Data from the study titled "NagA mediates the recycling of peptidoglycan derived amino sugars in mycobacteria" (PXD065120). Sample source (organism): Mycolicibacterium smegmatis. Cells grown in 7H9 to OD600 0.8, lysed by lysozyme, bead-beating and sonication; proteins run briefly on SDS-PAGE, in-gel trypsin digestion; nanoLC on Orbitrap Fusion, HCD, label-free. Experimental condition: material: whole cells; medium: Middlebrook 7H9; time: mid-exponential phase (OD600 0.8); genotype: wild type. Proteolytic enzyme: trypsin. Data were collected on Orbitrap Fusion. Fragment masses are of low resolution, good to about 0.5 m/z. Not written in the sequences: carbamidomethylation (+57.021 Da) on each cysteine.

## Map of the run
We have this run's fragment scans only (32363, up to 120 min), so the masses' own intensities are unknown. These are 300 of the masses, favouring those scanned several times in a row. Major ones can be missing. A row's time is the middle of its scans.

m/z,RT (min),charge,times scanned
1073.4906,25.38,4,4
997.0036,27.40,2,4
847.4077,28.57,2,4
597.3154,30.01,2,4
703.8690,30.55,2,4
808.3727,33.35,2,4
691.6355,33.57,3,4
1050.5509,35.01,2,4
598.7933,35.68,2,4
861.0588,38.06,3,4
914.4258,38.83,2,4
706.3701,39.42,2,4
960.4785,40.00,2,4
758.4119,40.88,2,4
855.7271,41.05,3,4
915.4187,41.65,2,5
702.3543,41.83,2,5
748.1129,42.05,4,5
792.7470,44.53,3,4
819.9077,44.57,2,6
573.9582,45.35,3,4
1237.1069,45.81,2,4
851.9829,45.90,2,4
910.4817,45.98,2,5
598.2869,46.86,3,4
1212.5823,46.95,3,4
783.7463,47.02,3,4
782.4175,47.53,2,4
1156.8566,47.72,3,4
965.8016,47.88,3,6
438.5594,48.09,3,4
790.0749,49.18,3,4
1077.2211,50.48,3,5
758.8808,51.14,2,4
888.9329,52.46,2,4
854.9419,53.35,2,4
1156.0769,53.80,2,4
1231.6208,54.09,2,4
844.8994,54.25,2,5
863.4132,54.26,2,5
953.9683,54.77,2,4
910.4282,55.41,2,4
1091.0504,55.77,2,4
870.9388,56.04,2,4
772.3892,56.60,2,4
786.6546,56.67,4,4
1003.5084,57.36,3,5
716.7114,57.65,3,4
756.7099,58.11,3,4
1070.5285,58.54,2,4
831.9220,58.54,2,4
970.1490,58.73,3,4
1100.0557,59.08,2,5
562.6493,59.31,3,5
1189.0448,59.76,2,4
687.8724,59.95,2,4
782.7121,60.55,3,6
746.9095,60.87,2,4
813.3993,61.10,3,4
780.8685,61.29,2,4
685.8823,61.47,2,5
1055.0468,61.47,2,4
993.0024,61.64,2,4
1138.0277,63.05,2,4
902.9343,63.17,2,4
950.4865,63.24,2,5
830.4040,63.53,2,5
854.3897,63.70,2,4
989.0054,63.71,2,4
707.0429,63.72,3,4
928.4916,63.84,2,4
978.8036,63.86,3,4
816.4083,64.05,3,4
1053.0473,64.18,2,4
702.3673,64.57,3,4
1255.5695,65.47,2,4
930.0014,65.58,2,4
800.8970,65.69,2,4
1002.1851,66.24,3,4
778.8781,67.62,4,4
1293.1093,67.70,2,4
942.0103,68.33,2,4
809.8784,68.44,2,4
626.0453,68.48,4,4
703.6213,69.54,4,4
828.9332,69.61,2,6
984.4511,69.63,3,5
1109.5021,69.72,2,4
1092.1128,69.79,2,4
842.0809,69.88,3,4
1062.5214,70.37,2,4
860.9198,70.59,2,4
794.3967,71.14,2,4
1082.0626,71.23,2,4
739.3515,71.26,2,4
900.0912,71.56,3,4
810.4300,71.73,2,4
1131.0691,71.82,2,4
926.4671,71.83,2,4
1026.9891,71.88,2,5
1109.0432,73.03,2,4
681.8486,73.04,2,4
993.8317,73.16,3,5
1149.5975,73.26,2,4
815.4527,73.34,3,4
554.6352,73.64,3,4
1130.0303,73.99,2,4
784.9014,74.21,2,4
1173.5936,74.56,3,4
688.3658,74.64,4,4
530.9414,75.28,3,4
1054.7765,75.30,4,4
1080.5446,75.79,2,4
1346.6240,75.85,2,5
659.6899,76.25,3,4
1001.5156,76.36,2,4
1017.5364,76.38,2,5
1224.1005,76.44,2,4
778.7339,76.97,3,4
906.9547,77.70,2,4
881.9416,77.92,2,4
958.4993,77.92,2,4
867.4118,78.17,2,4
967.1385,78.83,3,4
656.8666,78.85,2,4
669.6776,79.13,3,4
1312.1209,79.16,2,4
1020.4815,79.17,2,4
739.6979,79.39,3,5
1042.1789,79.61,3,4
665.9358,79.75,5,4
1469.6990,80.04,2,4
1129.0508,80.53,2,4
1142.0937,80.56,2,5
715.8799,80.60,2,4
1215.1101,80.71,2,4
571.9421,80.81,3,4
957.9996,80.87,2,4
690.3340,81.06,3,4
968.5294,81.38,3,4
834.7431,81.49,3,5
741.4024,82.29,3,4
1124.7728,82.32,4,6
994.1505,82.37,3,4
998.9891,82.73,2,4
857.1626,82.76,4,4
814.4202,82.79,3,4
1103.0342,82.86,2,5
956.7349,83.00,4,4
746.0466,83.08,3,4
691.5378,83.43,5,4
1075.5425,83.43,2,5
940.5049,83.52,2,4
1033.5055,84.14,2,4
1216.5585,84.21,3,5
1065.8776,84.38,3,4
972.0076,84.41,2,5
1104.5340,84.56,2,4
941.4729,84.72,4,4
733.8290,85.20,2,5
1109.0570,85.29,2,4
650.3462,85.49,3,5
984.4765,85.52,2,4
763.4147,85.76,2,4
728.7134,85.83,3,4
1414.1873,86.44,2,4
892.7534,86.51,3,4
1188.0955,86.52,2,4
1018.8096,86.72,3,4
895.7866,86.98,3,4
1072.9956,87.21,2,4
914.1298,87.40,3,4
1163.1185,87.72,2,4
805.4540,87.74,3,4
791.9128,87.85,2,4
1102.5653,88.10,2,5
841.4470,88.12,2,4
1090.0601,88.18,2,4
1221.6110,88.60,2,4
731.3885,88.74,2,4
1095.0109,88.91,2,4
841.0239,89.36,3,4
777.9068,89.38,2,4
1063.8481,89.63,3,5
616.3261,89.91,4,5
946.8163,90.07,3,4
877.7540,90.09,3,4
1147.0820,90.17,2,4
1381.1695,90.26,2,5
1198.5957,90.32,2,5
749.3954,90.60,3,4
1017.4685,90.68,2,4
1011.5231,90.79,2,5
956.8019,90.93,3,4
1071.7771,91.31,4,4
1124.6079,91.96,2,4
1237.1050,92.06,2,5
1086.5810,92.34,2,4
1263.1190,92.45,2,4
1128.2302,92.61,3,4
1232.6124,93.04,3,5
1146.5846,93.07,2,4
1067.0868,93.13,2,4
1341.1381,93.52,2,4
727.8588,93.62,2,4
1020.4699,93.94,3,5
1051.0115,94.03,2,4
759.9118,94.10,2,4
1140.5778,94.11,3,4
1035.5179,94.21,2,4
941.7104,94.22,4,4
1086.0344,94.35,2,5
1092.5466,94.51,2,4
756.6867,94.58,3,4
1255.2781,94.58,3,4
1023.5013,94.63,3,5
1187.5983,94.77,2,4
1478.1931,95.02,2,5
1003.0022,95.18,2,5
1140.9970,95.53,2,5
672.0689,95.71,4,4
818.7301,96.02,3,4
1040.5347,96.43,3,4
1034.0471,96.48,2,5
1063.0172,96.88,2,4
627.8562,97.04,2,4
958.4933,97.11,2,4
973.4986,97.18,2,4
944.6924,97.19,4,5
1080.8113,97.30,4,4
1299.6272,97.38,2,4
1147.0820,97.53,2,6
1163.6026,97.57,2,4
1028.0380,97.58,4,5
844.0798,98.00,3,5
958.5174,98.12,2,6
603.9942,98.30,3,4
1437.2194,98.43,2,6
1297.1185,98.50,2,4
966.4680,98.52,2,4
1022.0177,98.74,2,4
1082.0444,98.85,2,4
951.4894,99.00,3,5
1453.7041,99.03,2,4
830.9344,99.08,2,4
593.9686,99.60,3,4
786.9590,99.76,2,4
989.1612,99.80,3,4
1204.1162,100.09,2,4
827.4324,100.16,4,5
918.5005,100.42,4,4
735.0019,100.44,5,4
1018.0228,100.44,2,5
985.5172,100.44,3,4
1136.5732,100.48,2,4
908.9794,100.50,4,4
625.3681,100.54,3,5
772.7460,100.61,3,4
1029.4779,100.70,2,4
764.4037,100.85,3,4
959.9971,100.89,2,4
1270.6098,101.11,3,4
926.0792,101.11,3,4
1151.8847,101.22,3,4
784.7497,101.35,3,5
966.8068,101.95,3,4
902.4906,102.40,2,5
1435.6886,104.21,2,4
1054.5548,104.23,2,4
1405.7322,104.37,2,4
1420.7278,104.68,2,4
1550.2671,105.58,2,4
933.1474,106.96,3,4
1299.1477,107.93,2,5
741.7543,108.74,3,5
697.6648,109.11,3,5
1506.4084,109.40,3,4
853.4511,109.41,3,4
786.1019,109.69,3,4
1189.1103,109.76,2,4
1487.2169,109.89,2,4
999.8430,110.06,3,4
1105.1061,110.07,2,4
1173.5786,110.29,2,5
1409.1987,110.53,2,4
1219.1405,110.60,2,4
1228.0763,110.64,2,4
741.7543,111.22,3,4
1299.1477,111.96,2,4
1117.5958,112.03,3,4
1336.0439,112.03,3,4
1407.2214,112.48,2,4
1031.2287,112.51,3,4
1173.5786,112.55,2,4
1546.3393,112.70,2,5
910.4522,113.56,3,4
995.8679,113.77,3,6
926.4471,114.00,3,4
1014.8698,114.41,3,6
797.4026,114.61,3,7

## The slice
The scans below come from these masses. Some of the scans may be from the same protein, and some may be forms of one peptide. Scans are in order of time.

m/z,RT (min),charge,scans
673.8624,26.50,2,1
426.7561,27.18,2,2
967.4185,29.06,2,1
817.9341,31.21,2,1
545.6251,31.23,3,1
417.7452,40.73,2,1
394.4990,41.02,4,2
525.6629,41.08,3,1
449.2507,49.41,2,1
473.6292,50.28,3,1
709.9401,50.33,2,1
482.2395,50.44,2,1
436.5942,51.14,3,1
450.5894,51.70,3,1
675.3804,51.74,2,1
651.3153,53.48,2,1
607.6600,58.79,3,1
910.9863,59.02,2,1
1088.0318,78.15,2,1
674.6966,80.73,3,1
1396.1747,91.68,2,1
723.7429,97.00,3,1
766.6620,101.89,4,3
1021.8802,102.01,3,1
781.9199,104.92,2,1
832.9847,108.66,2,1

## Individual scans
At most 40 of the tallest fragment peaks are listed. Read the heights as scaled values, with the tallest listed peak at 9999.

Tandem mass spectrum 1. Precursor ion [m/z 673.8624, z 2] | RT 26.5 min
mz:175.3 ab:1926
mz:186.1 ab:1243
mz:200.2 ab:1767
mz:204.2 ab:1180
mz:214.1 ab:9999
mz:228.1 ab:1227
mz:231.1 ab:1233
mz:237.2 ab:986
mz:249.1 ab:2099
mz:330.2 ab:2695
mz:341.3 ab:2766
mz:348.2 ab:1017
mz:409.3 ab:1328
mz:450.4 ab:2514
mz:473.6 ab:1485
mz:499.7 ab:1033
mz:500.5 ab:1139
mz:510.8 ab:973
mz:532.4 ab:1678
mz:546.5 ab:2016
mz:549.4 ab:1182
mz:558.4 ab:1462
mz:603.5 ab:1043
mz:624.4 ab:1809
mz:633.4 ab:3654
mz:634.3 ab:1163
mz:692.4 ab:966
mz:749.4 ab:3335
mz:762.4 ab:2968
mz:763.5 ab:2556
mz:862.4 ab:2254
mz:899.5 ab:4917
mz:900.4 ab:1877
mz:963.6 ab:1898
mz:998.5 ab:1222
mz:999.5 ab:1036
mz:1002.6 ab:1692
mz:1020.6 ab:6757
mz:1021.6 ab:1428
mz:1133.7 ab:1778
Fragment matches: {"y1": 175.3, "y9": 1020.6, "y9++": 510.8, "y10": 1133.7, "b2": 214.1, "y6-NH3": 762.4, "y9-H2O": 1002.6, "a2": 186.1, "y9 13C": 1021.6}
Top candidate: GRILGAFEQAER (strong)
Source protein: NADH:ubiquinone reductase (non-electrogenic) (ndh, A0QYD6)

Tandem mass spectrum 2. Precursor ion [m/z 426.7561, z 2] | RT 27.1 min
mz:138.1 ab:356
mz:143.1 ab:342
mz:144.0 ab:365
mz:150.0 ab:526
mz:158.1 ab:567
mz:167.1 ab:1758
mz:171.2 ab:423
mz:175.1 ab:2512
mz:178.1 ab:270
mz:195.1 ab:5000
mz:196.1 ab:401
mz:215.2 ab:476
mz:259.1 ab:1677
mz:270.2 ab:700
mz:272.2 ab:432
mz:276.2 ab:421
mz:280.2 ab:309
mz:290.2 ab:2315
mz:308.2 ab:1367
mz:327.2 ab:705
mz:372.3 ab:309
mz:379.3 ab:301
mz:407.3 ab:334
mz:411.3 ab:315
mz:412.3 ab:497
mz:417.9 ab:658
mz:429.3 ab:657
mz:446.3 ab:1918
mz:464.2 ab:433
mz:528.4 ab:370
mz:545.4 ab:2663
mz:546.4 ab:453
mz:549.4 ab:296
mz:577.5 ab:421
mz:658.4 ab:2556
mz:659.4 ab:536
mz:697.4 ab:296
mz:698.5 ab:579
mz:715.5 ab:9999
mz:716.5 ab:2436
Fragment matches: {"y1": 175.1, "y2": 276.2, "y4": 446.3, "y5": 545.4, "y6": 658.4, "y7": 715.5, "b2": 195.1, "b3": 308.2, "b4": 407.3, "b5": 464.2, "b6": 577.5, "y1-NH3": 158.1, "y2-NH3": 259.1, "y3-NH3": 372.3, "y4-NH3": 429.3, "y5-NH3": 528.4, "y7-H2O": 697.4, "y7-NH3": 698.5, "b3-H2O": 290.2, "a2": 167.1, "a3": 280.2, "a4": 379.3, "a6": 549.4, "p-H2O++": 417.9, "y5 13C": 546.4, "y6 13C": 659.4, "y7 13C": 716.5}
Top candidate: HGLVGLTR (very strong)
Source protein: Short-chain dehydrogenase/reductase SDR (MSMEI_4257, I7FPS4)

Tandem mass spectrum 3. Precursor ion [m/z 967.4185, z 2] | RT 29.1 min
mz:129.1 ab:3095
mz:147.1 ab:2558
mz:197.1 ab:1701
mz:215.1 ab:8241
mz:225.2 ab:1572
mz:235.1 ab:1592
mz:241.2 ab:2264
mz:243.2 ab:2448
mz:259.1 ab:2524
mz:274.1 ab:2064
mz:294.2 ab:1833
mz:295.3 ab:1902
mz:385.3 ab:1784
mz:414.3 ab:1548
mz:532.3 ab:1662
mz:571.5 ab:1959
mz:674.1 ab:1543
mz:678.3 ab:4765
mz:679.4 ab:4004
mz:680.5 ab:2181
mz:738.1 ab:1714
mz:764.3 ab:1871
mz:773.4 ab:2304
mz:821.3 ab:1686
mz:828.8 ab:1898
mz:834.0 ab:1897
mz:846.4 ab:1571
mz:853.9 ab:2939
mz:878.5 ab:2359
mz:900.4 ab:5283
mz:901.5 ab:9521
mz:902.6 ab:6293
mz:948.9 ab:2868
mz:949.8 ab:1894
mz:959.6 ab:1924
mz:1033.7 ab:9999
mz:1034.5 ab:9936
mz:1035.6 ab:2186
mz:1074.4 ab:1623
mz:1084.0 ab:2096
Fragment matches: {"y1": 147.1, "y2": 294.2, "y6": 678.3, "y12++": 674.1, "y15++": 846.4, "b2": 243.2, "y1-H2O": 129.1, "b2-H2O": 225.2, "a2": 215.1}
Top candidate: ELEESGESEEHPTGEFK (strong)
Source protein: Putative proline/betaine transporter (MSMEI_1441, I7G5Q6)

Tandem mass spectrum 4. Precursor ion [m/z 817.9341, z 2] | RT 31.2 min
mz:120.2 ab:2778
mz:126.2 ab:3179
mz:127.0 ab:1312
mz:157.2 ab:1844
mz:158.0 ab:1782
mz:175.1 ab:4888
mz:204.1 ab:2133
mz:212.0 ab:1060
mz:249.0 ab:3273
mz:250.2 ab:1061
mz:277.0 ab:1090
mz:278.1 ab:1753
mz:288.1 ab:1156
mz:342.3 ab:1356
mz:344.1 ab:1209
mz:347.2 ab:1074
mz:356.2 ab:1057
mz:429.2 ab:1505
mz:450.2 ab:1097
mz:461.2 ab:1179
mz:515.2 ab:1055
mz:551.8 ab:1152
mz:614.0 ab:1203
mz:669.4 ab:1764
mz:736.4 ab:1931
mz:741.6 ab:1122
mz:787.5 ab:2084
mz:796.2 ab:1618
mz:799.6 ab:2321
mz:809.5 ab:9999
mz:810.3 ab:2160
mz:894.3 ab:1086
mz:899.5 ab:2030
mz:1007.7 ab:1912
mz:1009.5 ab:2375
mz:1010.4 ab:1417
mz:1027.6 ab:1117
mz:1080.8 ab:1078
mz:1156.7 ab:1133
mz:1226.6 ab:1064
Fragment matches: {"y1": 175.1, "y6": 736.4, "b3": 342.3, "b6": 669.4, "b8": 899.5, "b9": 1027.6, "b11": 1226.6, "b11++": 614.0, "y1-H2O": 157.2, "b9-H2O": 1009.5, "b9-H2O 13C": 1010.4}
Top candidate: RGQLTITEQQAYAR (strong)
Source protein: NADH:ubiquinone reductase (non-electrogenic) (ndh, A0QYD6)

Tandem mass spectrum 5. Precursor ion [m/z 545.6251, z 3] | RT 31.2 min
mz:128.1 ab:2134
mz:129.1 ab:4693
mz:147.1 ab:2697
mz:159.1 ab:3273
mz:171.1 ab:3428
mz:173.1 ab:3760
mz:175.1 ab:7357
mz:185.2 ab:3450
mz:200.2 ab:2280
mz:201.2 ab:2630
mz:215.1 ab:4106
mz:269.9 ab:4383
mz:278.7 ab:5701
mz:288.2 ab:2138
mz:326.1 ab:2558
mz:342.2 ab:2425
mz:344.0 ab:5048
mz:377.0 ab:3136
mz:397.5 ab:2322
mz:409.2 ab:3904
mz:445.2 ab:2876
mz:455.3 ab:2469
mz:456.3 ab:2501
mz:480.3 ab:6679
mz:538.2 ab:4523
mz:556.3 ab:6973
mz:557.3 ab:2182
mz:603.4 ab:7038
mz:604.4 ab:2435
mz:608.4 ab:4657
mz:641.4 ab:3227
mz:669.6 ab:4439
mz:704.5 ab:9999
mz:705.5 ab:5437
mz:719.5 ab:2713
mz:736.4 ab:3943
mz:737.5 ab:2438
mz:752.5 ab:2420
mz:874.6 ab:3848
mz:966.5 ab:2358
The same neutral mass as scan 4, in a different charge state and at about the same time. Recurring here: that scan's b3, b6, y1 and y6.
Fragment matches: {"y1": 175.1, "y3": 409.2, "y4": 480.3, "y5": 608.4, "y6": 736.4, "y8": 966.5, "b3": 342.2, "b4": 455.3, "b5": 556.3, "b5++": 278.7, "b6": 669.6, "b7-H2O": 752.5, "a1": 129.1, "b5 13C": 557.3, "y6 13C": 737.5}
Top candidate: RGQLTITEQQAYAR (very strong)
Source protein: NADH:ubiquinone reductase (non-electrogenic) (ndh, A0QYD6)

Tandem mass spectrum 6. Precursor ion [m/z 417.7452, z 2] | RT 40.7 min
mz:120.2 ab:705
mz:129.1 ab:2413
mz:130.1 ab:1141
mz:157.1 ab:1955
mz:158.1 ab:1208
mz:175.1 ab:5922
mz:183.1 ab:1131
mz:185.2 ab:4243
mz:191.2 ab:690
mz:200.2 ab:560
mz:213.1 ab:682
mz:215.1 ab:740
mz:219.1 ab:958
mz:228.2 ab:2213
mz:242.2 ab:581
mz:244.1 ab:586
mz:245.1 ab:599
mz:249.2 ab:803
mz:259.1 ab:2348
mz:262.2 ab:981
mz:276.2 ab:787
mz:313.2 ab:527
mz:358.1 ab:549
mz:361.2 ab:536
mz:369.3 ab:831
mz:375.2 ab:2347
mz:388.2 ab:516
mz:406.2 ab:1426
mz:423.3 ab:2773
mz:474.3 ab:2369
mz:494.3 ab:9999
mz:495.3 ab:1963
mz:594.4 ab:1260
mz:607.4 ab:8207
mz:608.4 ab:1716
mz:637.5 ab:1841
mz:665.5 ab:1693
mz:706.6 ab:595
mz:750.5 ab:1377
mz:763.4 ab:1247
Fragment matches: {"y1": 175.1, "y2": 276.2, "y3": 423.3, "y4": 494.3, "y5": 607.4, "y6": 706.6, "y7": 763.4, "b2": 129.1, "b3": 228.2, "y1-H2O": 157.1, "y2-NH3": 259.1, "y3-NH3": 406.2, "a3": 200.2, "a4": 313.2, "imm. F": 120.2, "y4 13C": 495.3, "y5 13C": 608.4}
Top candidate: AGVIAFTR (very strong)
Source protein: 2-deoxy-D-gluconate 3-dehydrogenase (MSMEG_4117, A0QZR1)

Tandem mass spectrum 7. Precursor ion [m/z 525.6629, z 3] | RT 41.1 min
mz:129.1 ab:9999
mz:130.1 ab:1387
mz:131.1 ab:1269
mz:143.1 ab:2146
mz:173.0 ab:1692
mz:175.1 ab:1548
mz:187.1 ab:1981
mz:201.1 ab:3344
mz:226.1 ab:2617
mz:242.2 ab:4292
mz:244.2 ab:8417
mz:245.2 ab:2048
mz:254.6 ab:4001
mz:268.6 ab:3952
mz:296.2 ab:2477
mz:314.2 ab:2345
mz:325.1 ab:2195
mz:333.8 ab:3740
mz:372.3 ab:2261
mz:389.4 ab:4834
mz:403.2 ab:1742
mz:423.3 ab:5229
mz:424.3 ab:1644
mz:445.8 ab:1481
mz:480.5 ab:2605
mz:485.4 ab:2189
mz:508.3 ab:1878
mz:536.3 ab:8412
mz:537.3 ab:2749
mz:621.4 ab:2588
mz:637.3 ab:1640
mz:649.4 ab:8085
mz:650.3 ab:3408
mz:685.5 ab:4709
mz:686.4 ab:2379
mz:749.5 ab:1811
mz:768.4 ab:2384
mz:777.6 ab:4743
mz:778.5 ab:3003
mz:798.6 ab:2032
Fragment matches: {"y2": 244.2, "y3": 372.3, "y4": 485.4, "y6": 685.5, "y7": 798.6, "b3": 423.3, "b4": 536.3, "b4++": 268.6, "b5": 649.4, "b6": 777.6, "b6++": 389.4, "b7++": 445.8, "y2-H2O": 226.1, "b8-H2O++": 480.5, "a4": 508.3, "a5": 621.4, "a1 or y1-H2O": 129.1, "b3 13C": 424.3, "b4 13C": 537.3, "b5 13C": 650.3, "y6 13C": 686.4, "b6 13C": 778.5}
Top candidate: RHEILQLSLLKPK (very strong)
Source protein: FeS assembly ATPase SufC (sufC, A0QX01)

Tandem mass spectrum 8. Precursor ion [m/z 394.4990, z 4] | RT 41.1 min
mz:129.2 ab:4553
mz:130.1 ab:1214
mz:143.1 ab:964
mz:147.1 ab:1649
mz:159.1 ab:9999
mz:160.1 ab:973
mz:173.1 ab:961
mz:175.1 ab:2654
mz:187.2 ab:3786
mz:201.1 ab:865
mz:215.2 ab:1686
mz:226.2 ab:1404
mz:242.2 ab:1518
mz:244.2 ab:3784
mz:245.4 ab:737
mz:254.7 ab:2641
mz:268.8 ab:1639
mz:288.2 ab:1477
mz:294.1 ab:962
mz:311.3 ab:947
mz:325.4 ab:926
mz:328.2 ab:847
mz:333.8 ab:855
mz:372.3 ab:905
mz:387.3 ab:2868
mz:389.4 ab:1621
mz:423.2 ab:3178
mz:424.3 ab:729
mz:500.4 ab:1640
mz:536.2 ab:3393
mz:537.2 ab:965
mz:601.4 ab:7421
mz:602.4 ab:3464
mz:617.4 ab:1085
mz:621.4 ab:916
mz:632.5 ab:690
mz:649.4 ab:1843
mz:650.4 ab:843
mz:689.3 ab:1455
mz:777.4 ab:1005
Same neutral mass as scan 7, in a different charge state and at about the same time. Shared peaks include that scan's b3, b4, b4++, b5, b6, b6++, y2 and y3.
Fragment matches: {"y1": 147.1, "y2": 244.2, "y3": 372.3, "b2": 294.1, "b3": 423.2, "b4": 536.2, "b4++": 268.8, "b5": 649.4, "b5++": 325.4, "b6": 777.4, "b6++": 389.4, "y2-H2O": 226.2, "a5": 621.4, "a1 or y1-H2O": 129.2, "b3 13C": 424.3, "b4 13C": 537.2, "b5 13C": 650.4}
Top candidate: RHEILQLSLLKPK (very strong)
Source protein: FeS assembly ATPase SufC (sufC, A0QX01)

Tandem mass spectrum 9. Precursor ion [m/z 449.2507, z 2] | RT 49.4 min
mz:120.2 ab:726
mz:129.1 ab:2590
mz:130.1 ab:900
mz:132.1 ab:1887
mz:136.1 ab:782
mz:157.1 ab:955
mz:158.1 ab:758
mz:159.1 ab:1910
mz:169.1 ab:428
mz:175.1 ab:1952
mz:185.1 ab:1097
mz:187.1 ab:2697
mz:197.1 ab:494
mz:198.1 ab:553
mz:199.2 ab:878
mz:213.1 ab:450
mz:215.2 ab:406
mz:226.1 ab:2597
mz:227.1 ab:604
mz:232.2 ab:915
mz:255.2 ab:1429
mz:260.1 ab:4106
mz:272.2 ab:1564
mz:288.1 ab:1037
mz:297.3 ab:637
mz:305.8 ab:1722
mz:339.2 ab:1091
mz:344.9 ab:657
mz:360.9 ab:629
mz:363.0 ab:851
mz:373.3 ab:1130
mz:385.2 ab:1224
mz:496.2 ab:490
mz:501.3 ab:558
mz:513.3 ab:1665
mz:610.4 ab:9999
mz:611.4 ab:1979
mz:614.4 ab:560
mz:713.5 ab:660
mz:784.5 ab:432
Fragment matches: {"y1": 175.1, "y2": 272.2, "y4": 513.3, "y5": 610.4, "y5++": 305.8, "b2": 288.1, "y1-H2O": 157.1, "y2-NH3": 255.2, "a2": 260.1, "b3 or y3": 385.2, "imm. W": 159.1, "y5 13C": 611.4}
Top candidate: TWPQIPR (very strong)
Source protein: DUF3097 domain-containing protein (MSMEI_2945, I7GAA3)

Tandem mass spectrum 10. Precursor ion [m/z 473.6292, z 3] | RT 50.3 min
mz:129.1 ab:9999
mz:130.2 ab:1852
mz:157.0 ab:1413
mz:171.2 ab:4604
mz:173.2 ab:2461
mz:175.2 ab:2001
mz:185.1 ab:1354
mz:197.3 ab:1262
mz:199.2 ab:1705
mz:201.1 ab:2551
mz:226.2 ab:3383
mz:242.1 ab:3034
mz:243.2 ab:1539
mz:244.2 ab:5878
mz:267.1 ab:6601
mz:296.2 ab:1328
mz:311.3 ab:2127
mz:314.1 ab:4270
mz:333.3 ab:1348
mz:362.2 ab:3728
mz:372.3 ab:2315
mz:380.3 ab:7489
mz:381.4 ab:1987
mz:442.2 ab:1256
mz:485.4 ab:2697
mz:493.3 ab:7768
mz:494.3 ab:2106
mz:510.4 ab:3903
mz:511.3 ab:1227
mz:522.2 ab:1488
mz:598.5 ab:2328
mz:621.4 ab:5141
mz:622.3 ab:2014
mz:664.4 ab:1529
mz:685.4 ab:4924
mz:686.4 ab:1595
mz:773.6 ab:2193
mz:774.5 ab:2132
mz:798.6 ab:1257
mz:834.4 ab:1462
Compared with scan 7, this peptide measures about 156.10 Da lighter. Shared peaks include scan 7's y2, y3, y4, y6 and y7. Shifted by that mass, divided by the ion's charge: scan 7's b4 to 380.3 (b3 here), b5 to 493.3 (b4 here), b6 to 621.4 (b5 here), b6++ to 311.3 (b5++ here).
Fragment matches: {"y2": 244.2, "y3": 372.3, "y4": 485.4, "y5": 598.5, "y6": 685.4, "y7": 798.6, "b3": 380.3, "b4": 493.3, "b5": 621.4, "b5++": 311.3, "y1-H2O": 129.1, "y2-H2O": 226.2, "b3-H2O": 362.2, "b2 or y7+++": 267.1, "b3 13C": 381.4, "b4 13C": 494.3, "b5 13C": 622.3, "y6 13C": 686.4}
Top candidate: HEILQLSLLKPK (very strong)
Source protein: FeS assembly ATPase SufC (sufC, A0QX01)

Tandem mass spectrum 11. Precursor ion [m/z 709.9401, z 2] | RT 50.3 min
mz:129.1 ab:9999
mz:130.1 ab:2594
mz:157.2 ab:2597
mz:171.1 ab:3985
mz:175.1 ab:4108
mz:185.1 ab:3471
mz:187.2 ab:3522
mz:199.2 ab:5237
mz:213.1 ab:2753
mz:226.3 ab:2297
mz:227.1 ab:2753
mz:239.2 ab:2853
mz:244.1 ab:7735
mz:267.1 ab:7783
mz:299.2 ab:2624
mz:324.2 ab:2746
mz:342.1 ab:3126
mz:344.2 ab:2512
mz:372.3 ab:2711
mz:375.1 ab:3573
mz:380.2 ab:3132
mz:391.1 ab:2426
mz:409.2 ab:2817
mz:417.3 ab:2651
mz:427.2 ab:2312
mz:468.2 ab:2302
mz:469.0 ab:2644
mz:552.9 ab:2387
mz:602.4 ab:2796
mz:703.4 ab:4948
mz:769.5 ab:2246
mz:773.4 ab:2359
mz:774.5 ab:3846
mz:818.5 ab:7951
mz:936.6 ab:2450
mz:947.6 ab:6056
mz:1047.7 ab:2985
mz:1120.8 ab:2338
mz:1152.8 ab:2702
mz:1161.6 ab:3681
Same neutral mass as scan 10, at another charge and at about the same time. Shared peaks include scan 10's b3, y2 and y3.
Fragment matches: {"y2": 244.1, "y3": 372.3, "y10": 1152.8, "b2": 267.1, "b3": 380.2, "b9": 1047.7, "y1-H2O": 129.1, "y2-H2O": 226.3, "y2-NH3": 227.1, "a2": 239.2}
Top candidate: HEILQLSLLKPK (strong)
Source protein: FeS assembly ATPase SufC (sufC, A0QX01)

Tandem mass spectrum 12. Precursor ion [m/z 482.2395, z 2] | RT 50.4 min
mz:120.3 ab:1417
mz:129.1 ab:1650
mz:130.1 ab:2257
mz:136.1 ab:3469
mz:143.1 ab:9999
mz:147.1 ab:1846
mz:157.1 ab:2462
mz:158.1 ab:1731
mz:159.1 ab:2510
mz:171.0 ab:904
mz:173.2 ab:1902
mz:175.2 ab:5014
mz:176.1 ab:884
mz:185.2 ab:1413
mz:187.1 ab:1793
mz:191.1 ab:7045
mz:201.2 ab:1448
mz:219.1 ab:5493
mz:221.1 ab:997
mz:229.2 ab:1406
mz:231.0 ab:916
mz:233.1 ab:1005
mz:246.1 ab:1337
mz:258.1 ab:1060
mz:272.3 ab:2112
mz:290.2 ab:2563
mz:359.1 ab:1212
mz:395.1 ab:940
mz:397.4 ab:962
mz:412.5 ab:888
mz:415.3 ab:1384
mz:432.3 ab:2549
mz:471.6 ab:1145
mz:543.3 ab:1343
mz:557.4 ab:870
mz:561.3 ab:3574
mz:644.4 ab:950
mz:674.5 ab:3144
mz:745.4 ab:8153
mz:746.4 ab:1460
Fragment matches: {"y1": 175.2, "y2": 246.1, "y3": 432.3, "y4": 561.3, "y5": 674.5, "y6": 745.4, "b2": 219.1, "b3": 290.2, "y1-H2O": 157.1, "y4-H2O": 543.3, "b2-H2O": 201.2, "a2": 191.1, "y4-H2O++ or b3-H2O": 272.3, "imm. W": 159.1, "y6 13C": 746.4}
Top candidate: SMAIEWAR (very strong)
Source protein: 2-deoxy-D-gluconate 3-dehydrogenase (MSMEG_4117, A0QZR1)

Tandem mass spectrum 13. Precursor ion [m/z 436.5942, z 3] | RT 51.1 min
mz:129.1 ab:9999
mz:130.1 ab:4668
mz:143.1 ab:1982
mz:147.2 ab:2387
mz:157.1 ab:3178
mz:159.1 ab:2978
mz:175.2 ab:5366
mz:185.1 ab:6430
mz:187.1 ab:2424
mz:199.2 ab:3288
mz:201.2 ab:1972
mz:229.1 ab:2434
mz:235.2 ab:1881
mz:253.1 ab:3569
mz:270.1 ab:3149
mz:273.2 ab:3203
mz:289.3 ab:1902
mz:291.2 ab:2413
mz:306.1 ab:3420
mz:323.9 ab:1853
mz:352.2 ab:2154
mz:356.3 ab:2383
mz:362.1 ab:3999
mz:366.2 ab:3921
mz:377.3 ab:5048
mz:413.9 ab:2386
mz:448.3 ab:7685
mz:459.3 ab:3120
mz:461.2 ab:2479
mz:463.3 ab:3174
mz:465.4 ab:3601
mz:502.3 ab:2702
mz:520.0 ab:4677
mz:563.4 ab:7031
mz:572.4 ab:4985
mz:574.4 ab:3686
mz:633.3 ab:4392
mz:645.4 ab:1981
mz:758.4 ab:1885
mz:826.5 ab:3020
Fragment matches: {"y1": 147.2, "y3": 291.2, "y4": 362.1, "y5": 461.2, "y6": 574.4, "y7++": 356.3, "y8": 826.5, "y8++": 413.9, "y9++": 463.3, "y10++": 520.0, "b3": 270.1, "y1-H2O": 129.1, "a2": 143.1}
Top candidate: LGVLVDHLVAGSK (very strong)
Source protein: DUF3097 domain-containing protein (MSMEI_2945, I7GAA3)

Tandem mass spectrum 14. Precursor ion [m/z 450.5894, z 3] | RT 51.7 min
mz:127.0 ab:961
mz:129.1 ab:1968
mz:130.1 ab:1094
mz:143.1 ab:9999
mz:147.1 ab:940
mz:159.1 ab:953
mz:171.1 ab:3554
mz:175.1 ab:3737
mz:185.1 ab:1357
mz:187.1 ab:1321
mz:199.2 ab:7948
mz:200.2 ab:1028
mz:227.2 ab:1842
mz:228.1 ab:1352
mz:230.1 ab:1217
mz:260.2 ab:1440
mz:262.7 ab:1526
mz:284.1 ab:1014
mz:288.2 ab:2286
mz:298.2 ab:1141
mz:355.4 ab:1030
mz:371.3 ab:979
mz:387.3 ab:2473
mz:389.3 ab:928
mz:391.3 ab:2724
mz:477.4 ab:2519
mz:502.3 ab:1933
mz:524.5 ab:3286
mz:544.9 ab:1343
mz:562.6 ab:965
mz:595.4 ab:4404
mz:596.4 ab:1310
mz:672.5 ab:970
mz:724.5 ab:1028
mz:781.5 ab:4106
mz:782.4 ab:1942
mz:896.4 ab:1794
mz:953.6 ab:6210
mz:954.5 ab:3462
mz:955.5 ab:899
Fragment matches: {"y1": 175.1, "y2": 288.2, "y3": 387.3, "y4": 524.5, "y4++": 262.7, "y5": 595.4, "y5++": 298.2, "y6": 724.5, "y7": 781.5, "y7++": 391.3, "y8": 896.4, "y9": 953.6, "y9++": 477.4, "y11++": 562.6, "b2": 227.2, "b3": 284.1, "a2": 199.2, "y5 13C": 596.4, "y7 13C": 782.4, "y9 13C": 954.5}
Top candidate: ILGLGDGEAHVIR (very strong)
Source protein: Beta-carbonic anhydrase 1 (MSMEI_4858, I7G6I0)

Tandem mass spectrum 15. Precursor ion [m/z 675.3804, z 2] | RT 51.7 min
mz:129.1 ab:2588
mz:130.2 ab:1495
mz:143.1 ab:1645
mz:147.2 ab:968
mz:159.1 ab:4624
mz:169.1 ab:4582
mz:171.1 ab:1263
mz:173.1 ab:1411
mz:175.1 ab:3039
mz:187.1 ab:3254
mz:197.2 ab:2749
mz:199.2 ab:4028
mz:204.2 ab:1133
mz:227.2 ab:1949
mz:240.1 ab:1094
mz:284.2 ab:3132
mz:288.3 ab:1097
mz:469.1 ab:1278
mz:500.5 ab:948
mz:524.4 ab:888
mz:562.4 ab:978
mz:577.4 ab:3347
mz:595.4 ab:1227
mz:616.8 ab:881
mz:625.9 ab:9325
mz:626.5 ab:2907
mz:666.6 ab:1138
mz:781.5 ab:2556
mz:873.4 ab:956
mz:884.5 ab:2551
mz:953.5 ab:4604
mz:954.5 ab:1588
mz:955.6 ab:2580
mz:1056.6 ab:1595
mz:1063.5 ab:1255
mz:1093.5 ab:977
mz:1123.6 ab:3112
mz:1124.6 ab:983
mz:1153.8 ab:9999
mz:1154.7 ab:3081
Same neutral mass as scan 14, at another charge and at about the same time. Recurring here: scan 14's b3, y1, y2, y4, y5, y7, y9 and y11++.
Fragment matches: {"y1": 175.1, "y2": 288.3, "y4": 524.4, "y5": 595.4, "y7": 781.5, "y9": 953.5, "y11": 1123.6, "y11++": 562.4, "b2": 227.2, "b3": 284.2, "b7": 626.5, "y5-H2O": 577.4, "a2": 199.2, "p-H2O++": 666.6, "y9 13C": 954.5, "y11 13C": 1124.6}
Top candidate: ILGLGDGEAHVIR (very strong)
Source protein: Beta-carbonic anhydrase 1 (MSMEI_4858, I7G6I0)

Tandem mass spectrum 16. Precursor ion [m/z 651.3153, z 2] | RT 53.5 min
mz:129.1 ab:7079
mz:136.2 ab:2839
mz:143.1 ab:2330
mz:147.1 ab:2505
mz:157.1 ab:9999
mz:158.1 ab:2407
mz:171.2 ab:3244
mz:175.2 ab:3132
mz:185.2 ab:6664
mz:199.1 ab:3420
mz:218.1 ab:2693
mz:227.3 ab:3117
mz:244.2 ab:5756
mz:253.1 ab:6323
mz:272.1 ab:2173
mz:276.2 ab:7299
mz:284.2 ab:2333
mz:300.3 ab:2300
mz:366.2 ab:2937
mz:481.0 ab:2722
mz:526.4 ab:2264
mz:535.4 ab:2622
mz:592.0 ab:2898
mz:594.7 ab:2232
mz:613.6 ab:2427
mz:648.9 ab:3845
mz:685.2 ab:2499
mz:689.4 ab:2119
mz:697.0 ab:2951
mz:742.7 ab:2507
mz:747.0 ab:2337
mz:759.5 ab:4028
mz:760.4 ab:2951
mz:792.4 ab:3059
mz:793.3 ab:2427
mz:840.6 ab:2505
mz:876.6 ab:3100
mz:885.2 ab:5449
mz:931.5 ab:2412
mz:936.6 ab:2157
Fragment matches: {"y1": 175.2, "y6": 759.5, "b2": 244.2, "y1-H2O": 157.1, "b5-NH3": 526.4}
Top candidate: DQADIAQAWQR (strong)
Source protein: DUF3097 domain-containing protein (MSMEI_2945, I7GAA3)

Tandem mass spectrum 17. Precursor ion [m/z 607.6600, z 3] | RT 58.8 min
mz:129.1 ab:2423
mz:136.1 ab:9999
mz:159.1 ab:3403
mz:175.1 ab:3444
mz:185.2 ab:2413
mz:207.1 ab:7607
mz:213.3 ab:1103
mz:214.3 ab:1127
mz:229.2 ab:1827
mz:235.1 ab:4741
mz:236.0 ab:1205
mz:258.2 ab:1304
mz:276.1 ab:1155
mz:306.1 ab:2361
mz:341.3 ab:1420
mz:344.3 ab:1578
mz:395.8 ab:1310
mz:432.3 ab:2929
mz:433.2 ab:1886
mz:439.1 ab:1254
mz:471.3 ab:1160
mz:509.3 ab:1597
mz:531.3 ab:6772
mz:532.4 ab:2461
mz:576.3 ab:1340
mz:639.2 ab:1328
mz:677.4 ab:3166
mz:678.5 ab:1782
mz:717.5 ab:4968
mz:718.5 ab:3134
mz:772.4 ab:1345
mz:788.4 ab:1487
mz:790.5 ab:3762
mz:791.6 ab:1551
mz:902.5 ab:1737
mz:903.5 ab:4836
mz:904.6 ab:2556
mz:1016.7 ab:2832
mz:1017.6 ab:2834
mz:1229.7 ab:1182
Fragment matches: {"y1": 175.1, "y2": 276.1, "y3": 439.1, "y4": 576.3, "y5": 677.4, "y6": 790.5, "y6++": 395.8, "y7": 903.5, "y8": 1016.7, "y8++": 509.3, "y11": 1229.7, "b2": 235.1, "b3": 306.1, "y2-H2O": 258.2, "y6-H2O": 772.4, "b9-NH3": 788.4, "a2": 207.1, "imm. Y": 136.1, "y5 13C": 678.5, "y6 13C": 791.6, "y7 13C": 904.6}
Top candidate: YAAATNGGVLLITHYTR (very strong)
Source protein: FeS assembly ATPase SufC (sufC, A0QX01)

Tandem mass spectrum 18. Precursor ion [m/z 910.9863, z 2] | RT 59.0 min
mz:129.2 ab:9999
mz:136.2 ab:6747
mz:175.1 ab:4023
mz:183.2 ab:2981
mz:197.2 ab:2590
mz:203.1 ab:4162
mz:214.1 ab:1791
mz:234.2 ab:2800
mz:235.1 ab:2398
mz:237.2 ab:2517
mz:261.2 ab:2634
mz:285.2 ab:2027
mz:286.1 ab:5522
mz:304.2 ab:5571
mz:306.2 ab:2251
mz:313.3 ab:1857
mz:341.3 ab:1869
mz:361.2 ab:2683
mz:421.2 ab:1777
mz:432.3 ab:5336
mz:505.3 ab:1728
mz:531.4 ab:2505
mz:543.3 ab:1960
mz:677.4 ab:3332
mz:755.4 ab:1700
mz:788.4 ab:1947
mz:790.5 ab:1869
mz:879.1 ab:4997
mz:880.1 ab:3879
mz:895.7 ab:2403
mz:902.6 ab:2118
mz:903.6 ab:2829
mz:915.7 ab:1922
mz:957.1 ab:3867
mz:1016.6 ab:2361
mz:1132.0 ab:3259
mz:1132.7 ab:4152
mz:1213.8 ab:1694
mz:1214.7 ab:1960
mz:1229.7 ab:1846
The same neutral mass as scan 17, at another charge and at about the same time. Shared peaks include scan 17's b2, b3, y1, y5, y6, y7, y8 and y11.
Fragment matches: {"y1": 175.1, "y5": 677.4, "y6": 790.5, "y7": 903.6, "y8": 1016.6, "y11": 1229.7, "b2": 235.1, "b3": 306.2, "b9-NH3": 788.4}
Top candidate: YAAATNGGVLLITHYTR (very strong)
Source protein: FeS assembly ATPase SufC (sufC, A0QX01)

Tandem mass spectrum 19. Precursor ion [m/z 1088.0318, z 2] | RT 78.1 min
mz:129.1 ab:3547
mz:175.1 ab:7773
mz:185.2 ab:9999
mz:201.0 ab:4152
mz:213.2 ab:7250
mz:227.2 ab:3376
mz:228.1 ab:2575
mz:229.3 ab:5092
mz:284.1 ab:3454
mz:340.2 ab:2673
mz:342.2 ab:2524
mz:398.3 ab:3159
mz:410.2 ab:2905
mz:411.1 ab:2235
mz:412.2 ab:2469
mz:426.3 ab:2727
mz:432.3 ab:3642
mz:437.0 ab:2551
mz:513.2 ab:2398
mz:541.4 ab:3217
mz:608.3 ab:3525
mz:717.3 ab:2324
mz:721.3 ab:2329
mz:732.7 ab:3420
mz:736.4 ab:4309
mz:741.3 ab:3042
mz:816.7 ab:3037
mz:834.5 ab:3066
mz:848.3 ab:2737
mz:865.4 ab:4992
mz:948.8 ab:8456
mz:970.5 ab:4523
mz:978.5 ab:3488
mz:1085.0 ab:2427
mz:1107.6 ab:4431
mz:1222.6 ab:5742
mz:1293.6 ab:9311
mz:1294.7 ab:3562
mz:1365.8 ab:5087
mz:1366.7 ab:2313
Fragment matches: {"y1": 175.1, "y5": 608.3, "y6": 736.4, "y7": 865.4, "y8": 978.5, "y9": 1107.6, "y10": 1222.6, "y11": 1293.6, "b2": 213.2, "b3": 342.2, "y7-NH3": 848.3, "a2": 185.2, "y11 13C": 1294.7}
Top candidate: IVESGGPELADELEQNGYVR (very strong)
Source protein: FeS assembly ATPase SufC (sufC, A0QX01)

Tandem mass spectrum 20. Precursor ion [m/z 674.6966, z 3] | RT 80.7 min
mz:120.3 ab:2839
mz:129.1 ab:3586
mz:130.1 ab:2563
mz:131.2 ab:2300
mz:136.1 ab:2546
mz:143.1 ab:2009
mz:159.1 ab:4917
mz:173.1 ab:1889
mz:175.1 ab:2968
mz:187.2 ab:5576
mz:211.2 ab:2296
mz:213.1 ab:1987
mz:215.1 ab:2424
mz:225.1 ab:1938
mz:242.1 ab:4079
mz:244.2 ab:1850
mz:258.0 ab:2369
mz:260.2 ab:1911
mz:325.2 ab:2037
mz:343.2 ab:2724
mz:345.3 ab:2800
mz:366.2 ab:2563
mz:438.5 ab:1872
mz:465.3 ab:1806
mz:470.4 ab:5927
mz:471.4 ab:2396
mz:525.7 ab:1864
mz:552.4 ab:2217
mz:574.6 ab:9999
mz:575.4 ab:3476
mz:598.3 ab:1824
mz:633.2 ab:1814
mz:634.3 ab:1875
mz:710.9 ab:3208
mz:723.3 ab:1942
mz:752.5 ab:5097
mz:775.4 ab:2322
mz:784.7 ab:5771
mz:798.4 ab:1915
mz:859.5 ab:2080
Fragment matches: {"y2": 260.2, "y3++": 187.2, "y4": 470.4, "b3": 366.2, "b4": 465.3, "b5": 552.4, "y1-H2O": 129.1, "y2-H2O": 242.1, "b2-H2O": 211.2, "b8-H2O": 775.4, "y4 13C": 471.4}
Top candidate: DLHVSVAATEGTEEIPILK (strong)
Source protein: FeS assembly ATPase SufC (sufC, A0QX01)

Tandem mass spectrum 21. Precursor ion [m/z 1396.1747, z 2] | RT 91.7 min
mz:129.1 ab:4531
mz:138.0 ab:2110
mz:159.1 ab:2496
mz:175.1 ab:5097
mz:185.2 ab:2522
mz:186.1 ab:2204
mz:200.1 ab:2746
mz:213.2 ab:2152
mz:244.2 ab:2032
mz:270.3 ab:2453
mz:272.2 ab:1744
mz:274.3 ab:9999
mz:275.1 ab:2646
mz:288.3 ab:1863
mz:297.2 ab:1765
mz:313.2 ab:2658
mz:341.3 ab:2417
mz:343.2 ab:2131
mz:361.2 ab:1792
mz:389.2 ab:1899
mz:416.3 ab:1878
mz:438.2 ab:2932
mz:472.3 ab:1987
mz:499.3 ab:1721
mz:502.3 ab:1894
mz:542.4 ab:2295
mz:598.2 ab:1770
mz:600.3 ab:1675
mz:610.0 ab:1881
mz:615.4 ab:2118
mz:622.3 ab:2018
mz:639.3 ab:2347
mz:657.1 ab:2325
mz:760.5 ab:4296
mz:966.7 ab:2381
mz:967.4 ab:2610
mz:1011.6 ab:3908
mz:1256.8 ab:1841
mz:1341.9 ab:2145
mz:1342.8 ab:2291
Fragment matches: {"y1": 175.1, "y2": 274.3, "y3": 389.2, "y6": 760.5, "y17++": 1011.6, "b2": 185.2, "b3": 313.2, "b5": 499.3, "b6": 600.3, "b7": 657.1, "b7-H2O": 639.3, "a10": 967.4, "imm. W": 159.1}
Top candidate: AIQGETGIKPEWAAESFTDLEEDVR (strong)
Source protein: Beta-carbonic anhydrase 1 (MSMEI_4858, I7G6I0)

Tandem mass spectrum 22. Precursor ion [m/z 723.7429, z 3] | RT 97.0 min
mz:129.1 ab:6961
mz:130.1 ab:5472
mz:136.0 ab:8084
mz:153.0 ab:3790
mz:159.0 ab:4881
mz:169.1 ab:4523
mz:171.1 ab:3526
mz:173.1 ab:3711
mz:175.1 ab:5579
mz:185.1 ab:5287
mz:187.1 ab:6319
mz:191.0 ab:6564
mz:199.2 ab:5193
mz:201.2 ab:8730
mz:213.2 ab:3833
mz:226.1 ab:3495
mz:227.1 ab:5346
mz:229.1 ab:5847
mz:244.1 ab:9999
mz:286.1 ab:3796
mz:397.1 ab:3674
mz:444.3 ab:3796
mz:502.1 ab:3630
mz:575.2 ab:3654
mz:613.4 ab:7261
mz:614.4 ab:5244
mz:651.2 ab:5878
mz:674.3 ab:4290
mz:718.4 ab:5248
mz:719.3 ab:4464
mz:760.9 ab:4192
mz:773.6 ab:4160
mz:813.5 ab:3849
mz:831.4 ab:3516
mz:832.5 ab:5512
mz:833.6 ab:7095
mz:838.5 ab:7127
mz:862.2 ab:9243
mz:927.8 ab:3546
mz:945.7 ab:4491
Fragment matches: {"y2": 244.1, "y8": 838.5, "y16++": 833.6, "y17++": 862.2, "y17+++": 575.2, "y19+++": 651.2, "y1-H2O": 129.1, "a2": 191.0, "y18++ or b18++": 927.8}
Top candidate: AFPMGPGFLIDGKPVILTAPK (strong)
Source protein: DUF3097 domain-containing protein (MSMEI_2945, I7GAA3)

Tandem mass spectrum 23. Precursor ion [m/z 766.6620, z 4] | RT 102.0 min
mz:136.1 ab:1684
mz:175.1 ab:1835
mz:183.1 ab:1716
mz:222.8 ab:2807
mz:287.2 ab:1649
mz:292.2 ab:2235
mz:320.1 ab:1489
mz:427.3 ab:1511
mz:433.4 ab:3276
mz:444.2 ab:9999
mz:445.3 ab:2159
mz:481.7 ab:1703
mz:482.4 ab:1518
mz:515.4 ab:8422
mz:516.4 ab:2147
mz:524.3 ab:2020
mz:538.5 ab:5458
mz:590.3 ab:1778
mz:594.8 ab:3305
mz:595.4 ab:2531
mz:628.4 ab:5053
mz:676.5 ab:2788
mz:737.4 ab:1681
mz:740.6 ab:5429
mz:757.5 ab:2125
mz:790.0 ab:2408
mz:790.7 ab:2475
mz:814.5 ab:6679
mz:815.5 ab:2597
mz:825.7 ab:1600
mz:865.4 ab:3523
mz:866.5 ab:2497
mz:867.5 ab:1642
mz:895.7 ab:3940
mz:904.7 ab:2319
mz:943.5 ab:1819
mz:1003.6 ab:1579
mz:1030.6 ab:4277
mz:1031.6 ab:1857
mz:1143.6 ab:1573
Fragment matches: {"y1": 175.1, "y4": 444.2, "y4++": 222.8, "y5": 515.4, "y6": 628.4, "y7": 757.5, "y8": 814.5, "y9": 943.5, "y10": 1030.6, "y11": 1143.6, "b5": 590.3, "b6": 737.4, "b7": 865.4, "b7++": 433.4, "b8++": 481.7, "b9++": 538.5, "b10++": 594.8, "b11++": 676.5, "b12++": 740.6, "b13++": 790.0, "b14++": 825.7, "b16++": 904.7, "y4-NH3": 427.3, "b16-H2O++": 895.7, "imm. Y": 136.1, "y4 13C": 445.3, "y5 13C": 516.4, "y8 13C": 815.5, "b7 13C": 866.5, "y10 13C": 1031.6}
Top candidate: TTHHLFQPLLYQVATGIISEGEIAPATR (very strong)
Source protein: NADH:ubiquinone reductase (non-electrogenic) (ndh, A0QYD6)

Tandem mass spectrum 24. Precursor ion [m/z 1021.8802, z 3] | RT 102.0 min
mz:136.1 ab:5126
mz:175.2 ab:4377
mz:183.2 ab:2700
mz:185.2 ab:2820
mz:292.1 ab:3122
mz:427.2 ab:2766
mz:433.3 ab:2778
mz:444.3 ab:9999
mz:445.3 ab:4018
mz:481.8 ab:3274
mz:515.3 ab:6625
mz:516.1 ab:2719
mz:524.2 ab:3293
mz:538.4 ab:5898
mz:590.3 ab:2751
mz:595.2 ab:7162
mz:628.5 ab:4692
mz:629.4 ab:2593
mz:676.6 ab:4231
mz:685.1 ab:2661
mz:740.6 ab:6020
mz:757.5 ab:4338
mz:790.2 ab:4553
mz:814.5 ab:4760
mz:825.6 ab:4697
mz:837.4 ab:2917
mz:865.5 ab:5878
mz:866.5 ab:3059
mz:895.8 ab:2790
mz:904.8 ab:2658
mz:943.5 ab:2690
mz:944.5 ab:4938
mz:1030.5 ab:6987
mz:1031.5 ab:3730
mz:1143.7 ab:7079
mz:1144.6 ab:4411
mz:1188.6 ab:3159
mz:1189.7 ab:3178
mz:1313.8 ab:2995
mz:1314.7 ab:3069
Same neutral mass as scan 23, at another charge and at about the same time. Shared peaks include scan 23's y4, y5, y6, y7, y8, y9, y10 and y11.
Fragment matches: {"y1": 175.2, "y4": 444.3, "y5": 515.3, "y6": 628.5, "y7": 757.5, "y8": 814.5, "y9": 943.5, "y10": 1030.5, "y11": 1143.7, "y13": 1313.8, "b5": 590.3, "b7": 865.5, "b7++": 433.3, "b8++": 481.8, "b9++": 538.4, "b10": 1188.6, "b10++": 595.2, "b11++": 676.6, "b12++": 740.6, "b13++": 790.2, "b14++": 825.6, "b16++": 904.8, "y4-NH3": 427.2, "b2-H2O": 185.2, "b8-H2O": 944.5, "b16-H2O++": 895.8, "a7": 837.4, "imm. Y": 136.1, "y4 13C": 445.3, "y5 13C": 516.1, "b7 13C": 866.5, "y10 13C": 1031.5, "y11 13C": 1144.6, "y13 13C": 1314.7}
Top candidate: TTHHLFQPLLYQVATGIISEGEIAPATR (very strong)
Source protein: NADH:ubiquinone reductase (non-electrogenic) (ndh, A0QYD6)

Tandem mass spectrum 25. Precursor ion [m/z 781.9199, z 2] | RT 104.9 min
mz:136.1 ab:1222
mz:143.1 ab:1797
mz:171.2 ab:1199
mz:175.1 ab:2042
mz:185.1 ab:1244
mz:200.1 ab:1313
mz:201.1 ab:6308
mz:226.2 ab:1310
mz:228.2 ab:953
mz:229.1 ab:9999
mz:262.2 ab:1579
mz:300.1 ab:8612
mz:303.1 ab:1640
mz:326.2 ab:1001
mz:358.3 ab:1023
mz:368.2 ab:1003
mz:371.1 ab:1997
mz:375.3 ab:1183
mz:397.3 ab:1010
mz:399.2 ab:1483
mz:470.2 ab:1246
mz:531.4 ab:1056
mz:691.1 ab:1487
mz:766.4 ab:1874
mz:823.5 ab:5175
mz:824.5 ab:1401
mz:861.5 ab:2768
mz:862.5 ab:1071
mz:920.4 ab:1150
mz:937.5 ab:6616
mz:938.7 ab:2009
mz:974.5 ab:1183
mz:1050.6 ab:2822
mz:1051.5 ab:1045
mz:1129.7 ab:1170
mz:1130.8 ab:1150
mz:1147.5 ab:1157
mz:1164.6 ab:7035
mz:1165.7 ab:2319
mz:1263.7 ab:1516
Fragment matches: {"y1": 175.1, "y2": 262.2, "y3": 375.3, "y6": 766.4, "y7": 823.5, "y8": 937.5, "y9": 1050.6, "y10": 1164.6, "y11": 1263.7, "b2": 229.1, "b3": 300.1, "b4": 399.2, "y3-NH3": 358.3, "y8-NH3": 920.4, "y10-NH3": 1147.5, "a2": 201.1, "a4": 371.1, "y7 13C": 824.5, "y8 13C": 938.7, "y9 13C": 1051.5, "y10 13C": 1165.7}
Top candidate: DLAVNLNGPFFLSR (very strong)
Source protein: Short-chain dehydrogenase/reductase SDR (MSMEI_4257, I7FPS4)

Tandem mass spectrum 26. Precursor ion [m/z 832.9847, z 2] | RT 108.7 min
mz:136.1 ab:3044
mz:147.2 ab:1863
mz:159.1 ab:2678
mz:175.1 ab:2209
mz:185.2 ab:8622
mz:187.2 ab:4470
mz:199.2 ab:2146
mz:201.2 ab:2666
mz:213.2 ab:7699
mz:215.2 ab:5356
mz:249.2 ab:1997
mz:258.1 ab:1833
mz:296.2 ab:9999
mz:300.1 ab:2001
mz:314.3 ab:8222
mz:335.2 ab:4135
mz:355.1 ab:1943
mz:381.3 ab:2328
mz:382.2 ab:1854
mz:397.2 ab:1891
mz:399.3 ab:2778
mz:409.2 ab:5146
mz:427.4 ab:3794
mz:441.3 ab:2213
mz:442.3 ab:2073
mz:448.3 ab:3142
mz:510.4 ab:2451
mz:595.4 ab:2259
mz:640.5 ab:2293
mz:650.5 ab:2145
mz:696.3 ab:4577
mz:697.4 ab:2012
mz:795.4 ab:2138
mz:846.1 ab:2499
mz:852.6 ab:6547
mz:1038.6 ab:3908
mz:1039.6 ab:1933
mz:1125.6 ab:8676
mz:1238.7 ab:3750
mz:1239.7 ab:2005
Fragment matches: {"y1": 147.2, "y3": 335.2, "y4": 448.3, "y5": 595.4, "y6": 696.3, "y8": 852.6, "y9": 1038.6, "y10": 1125.6, "y11": 1238.7, "b2": 213.2, "b3": 314.3, "b4": 427.4, "b3-H2O": 296.2, "a2": 185.2, "a4": 399.3, "y7 or b7-H2O": 795.4, "imm. W": 159.1, "y6 13C": 697.4, "y9 13C": 1039.6, "y11 13C": 1239.7}
Top candidate: IVTLLSWGVTFLSTK (very strong)
Source protein: NADH:ubiquinone reductase (non-electrogenic) (ndh, A0QYD6)

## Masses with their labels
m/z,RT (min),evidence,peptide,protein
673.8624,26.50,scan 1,GRILGAFEQAER,ndh
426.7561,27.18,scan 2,HGLVGLTR,Short-chain dehydrogenase/reductase SDR (I7FPS4)
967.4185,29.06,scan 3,ELEESGESEEHPTGEFK,Putative proline/betaine transporter (I7G5Q6)
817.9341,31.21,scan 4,RGQLTITEQQAYAR,ndh
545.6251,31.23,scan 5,RGQLTITEQQAYAR,ndh
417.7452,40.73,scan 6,AGVIAFTR,2-deoxy-D-gluconate 3-dehydrogenase (A0QZR1)
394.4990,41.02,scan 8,RHEILQLSLLKPK,sufC
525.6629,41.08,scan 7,RHEILQLSLLKPK,sufC
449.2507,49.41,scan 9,TWPQIPR,DUF3097 domain-containing protein (I7GAA3)
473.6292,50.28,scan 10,HEILQLSLLKPK,sufC
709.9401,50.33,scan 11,HEILQLSLLKPK,sufC
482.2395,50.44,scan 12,SMAIEWAR,2-deoxy-D-gluconate 3-dehydrogenase (A0QZR1)
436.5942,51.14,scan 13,LGVLVDHLVAGSK,DUF3097 domain-containing protein (I7GAA3)
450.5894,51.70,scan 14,ILGLGDGEAHVIR,Beta-carbonic anhydrase 1 (I7G6I0)
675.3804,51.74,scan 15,ILGLGDGEAHVIR,Beta-carbonic anhydrase 1 (I7G6I0)
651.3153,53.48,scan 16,DQADIAQAWQR,DUF3097 domain-containing protein (I7GAA3)
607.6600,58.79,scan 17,YAAATNGGVLLITHYTR,sufC
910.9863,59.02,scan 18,YAAATNGGVLLITHYTR,sufC
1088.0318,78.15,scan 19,IVESGGPELADELEQNGYVR,sufC
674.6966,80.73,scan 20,DLHVSVAATEGTEEIPILK,sufC
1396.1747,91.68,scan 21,AIQGETGIKPEWAAESFTDLEEDVR,Beta-carbonic anhydrase 1 (I7G6I0)
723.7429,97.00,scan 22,AFPMGPGFLIDGKPVILTAPK,DUF3097 domain-containing protein (I7GAA3)
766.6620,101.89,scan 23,TTHHLFQPLLYQVATGIISEGEIAPATR,ndh
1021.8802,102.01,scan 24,TTHHLFQPLLYQVATGIISEGEIAPATR,ndh
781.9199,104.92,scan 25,DLAVNLNGPFFLSR,Short-chain dehydrogenase/reductase SDR (I7FPS4)
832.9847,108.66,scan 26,IVTLLSWGVTFLSTK,ndh

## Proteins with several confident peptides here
- Scans 1, 4, 5, 23, 24 and 26: 4 peptides of NADH:ubiquinone reductase (non-electrogenic) (ndh, A0QYD6). These scans cover residues 43-70, 146-157 and 408-436 of its 457 residues.
- Scans 2 and 25: 2 peptides of Short-chain dehydrogenase/reductase SDR (MSMEI_4257, I7FPS4). These scans cover residues 106-119 and 155-162 of its 246 residues.
- Scans 6 and 12: 2 peptides of 2-deoxy-D-gluconate 3-dehydrogenase (MSMEG_4117, A0QZR1). These scans cover residues 164-179 of its 254 residues.
- Scans 7, 8, 10, 11, 17, 18, 19 and 20: 5 peptides of FeS assembly ATPase SufC (sufC, A0QX01). These scans cover residues 8-26, 157-169, 195-211 and 229-248 of its 257 residues.
- Scans 9, 13, 16 and 22: 4 peptides of DUF3097 domain-containing protein (MSMEI_2945, I7GAA3). These scans cover residues 63-83, 161-173, 213-219 and 237-247 of its 277 residues.
- Scans 14, 15 and 21: 2 peptides of Beta-carbonic anhydrase 1 (MSMEI_4858, I7G6I0). These scans cover residues 45-57 and 104-128 of its 163 residues.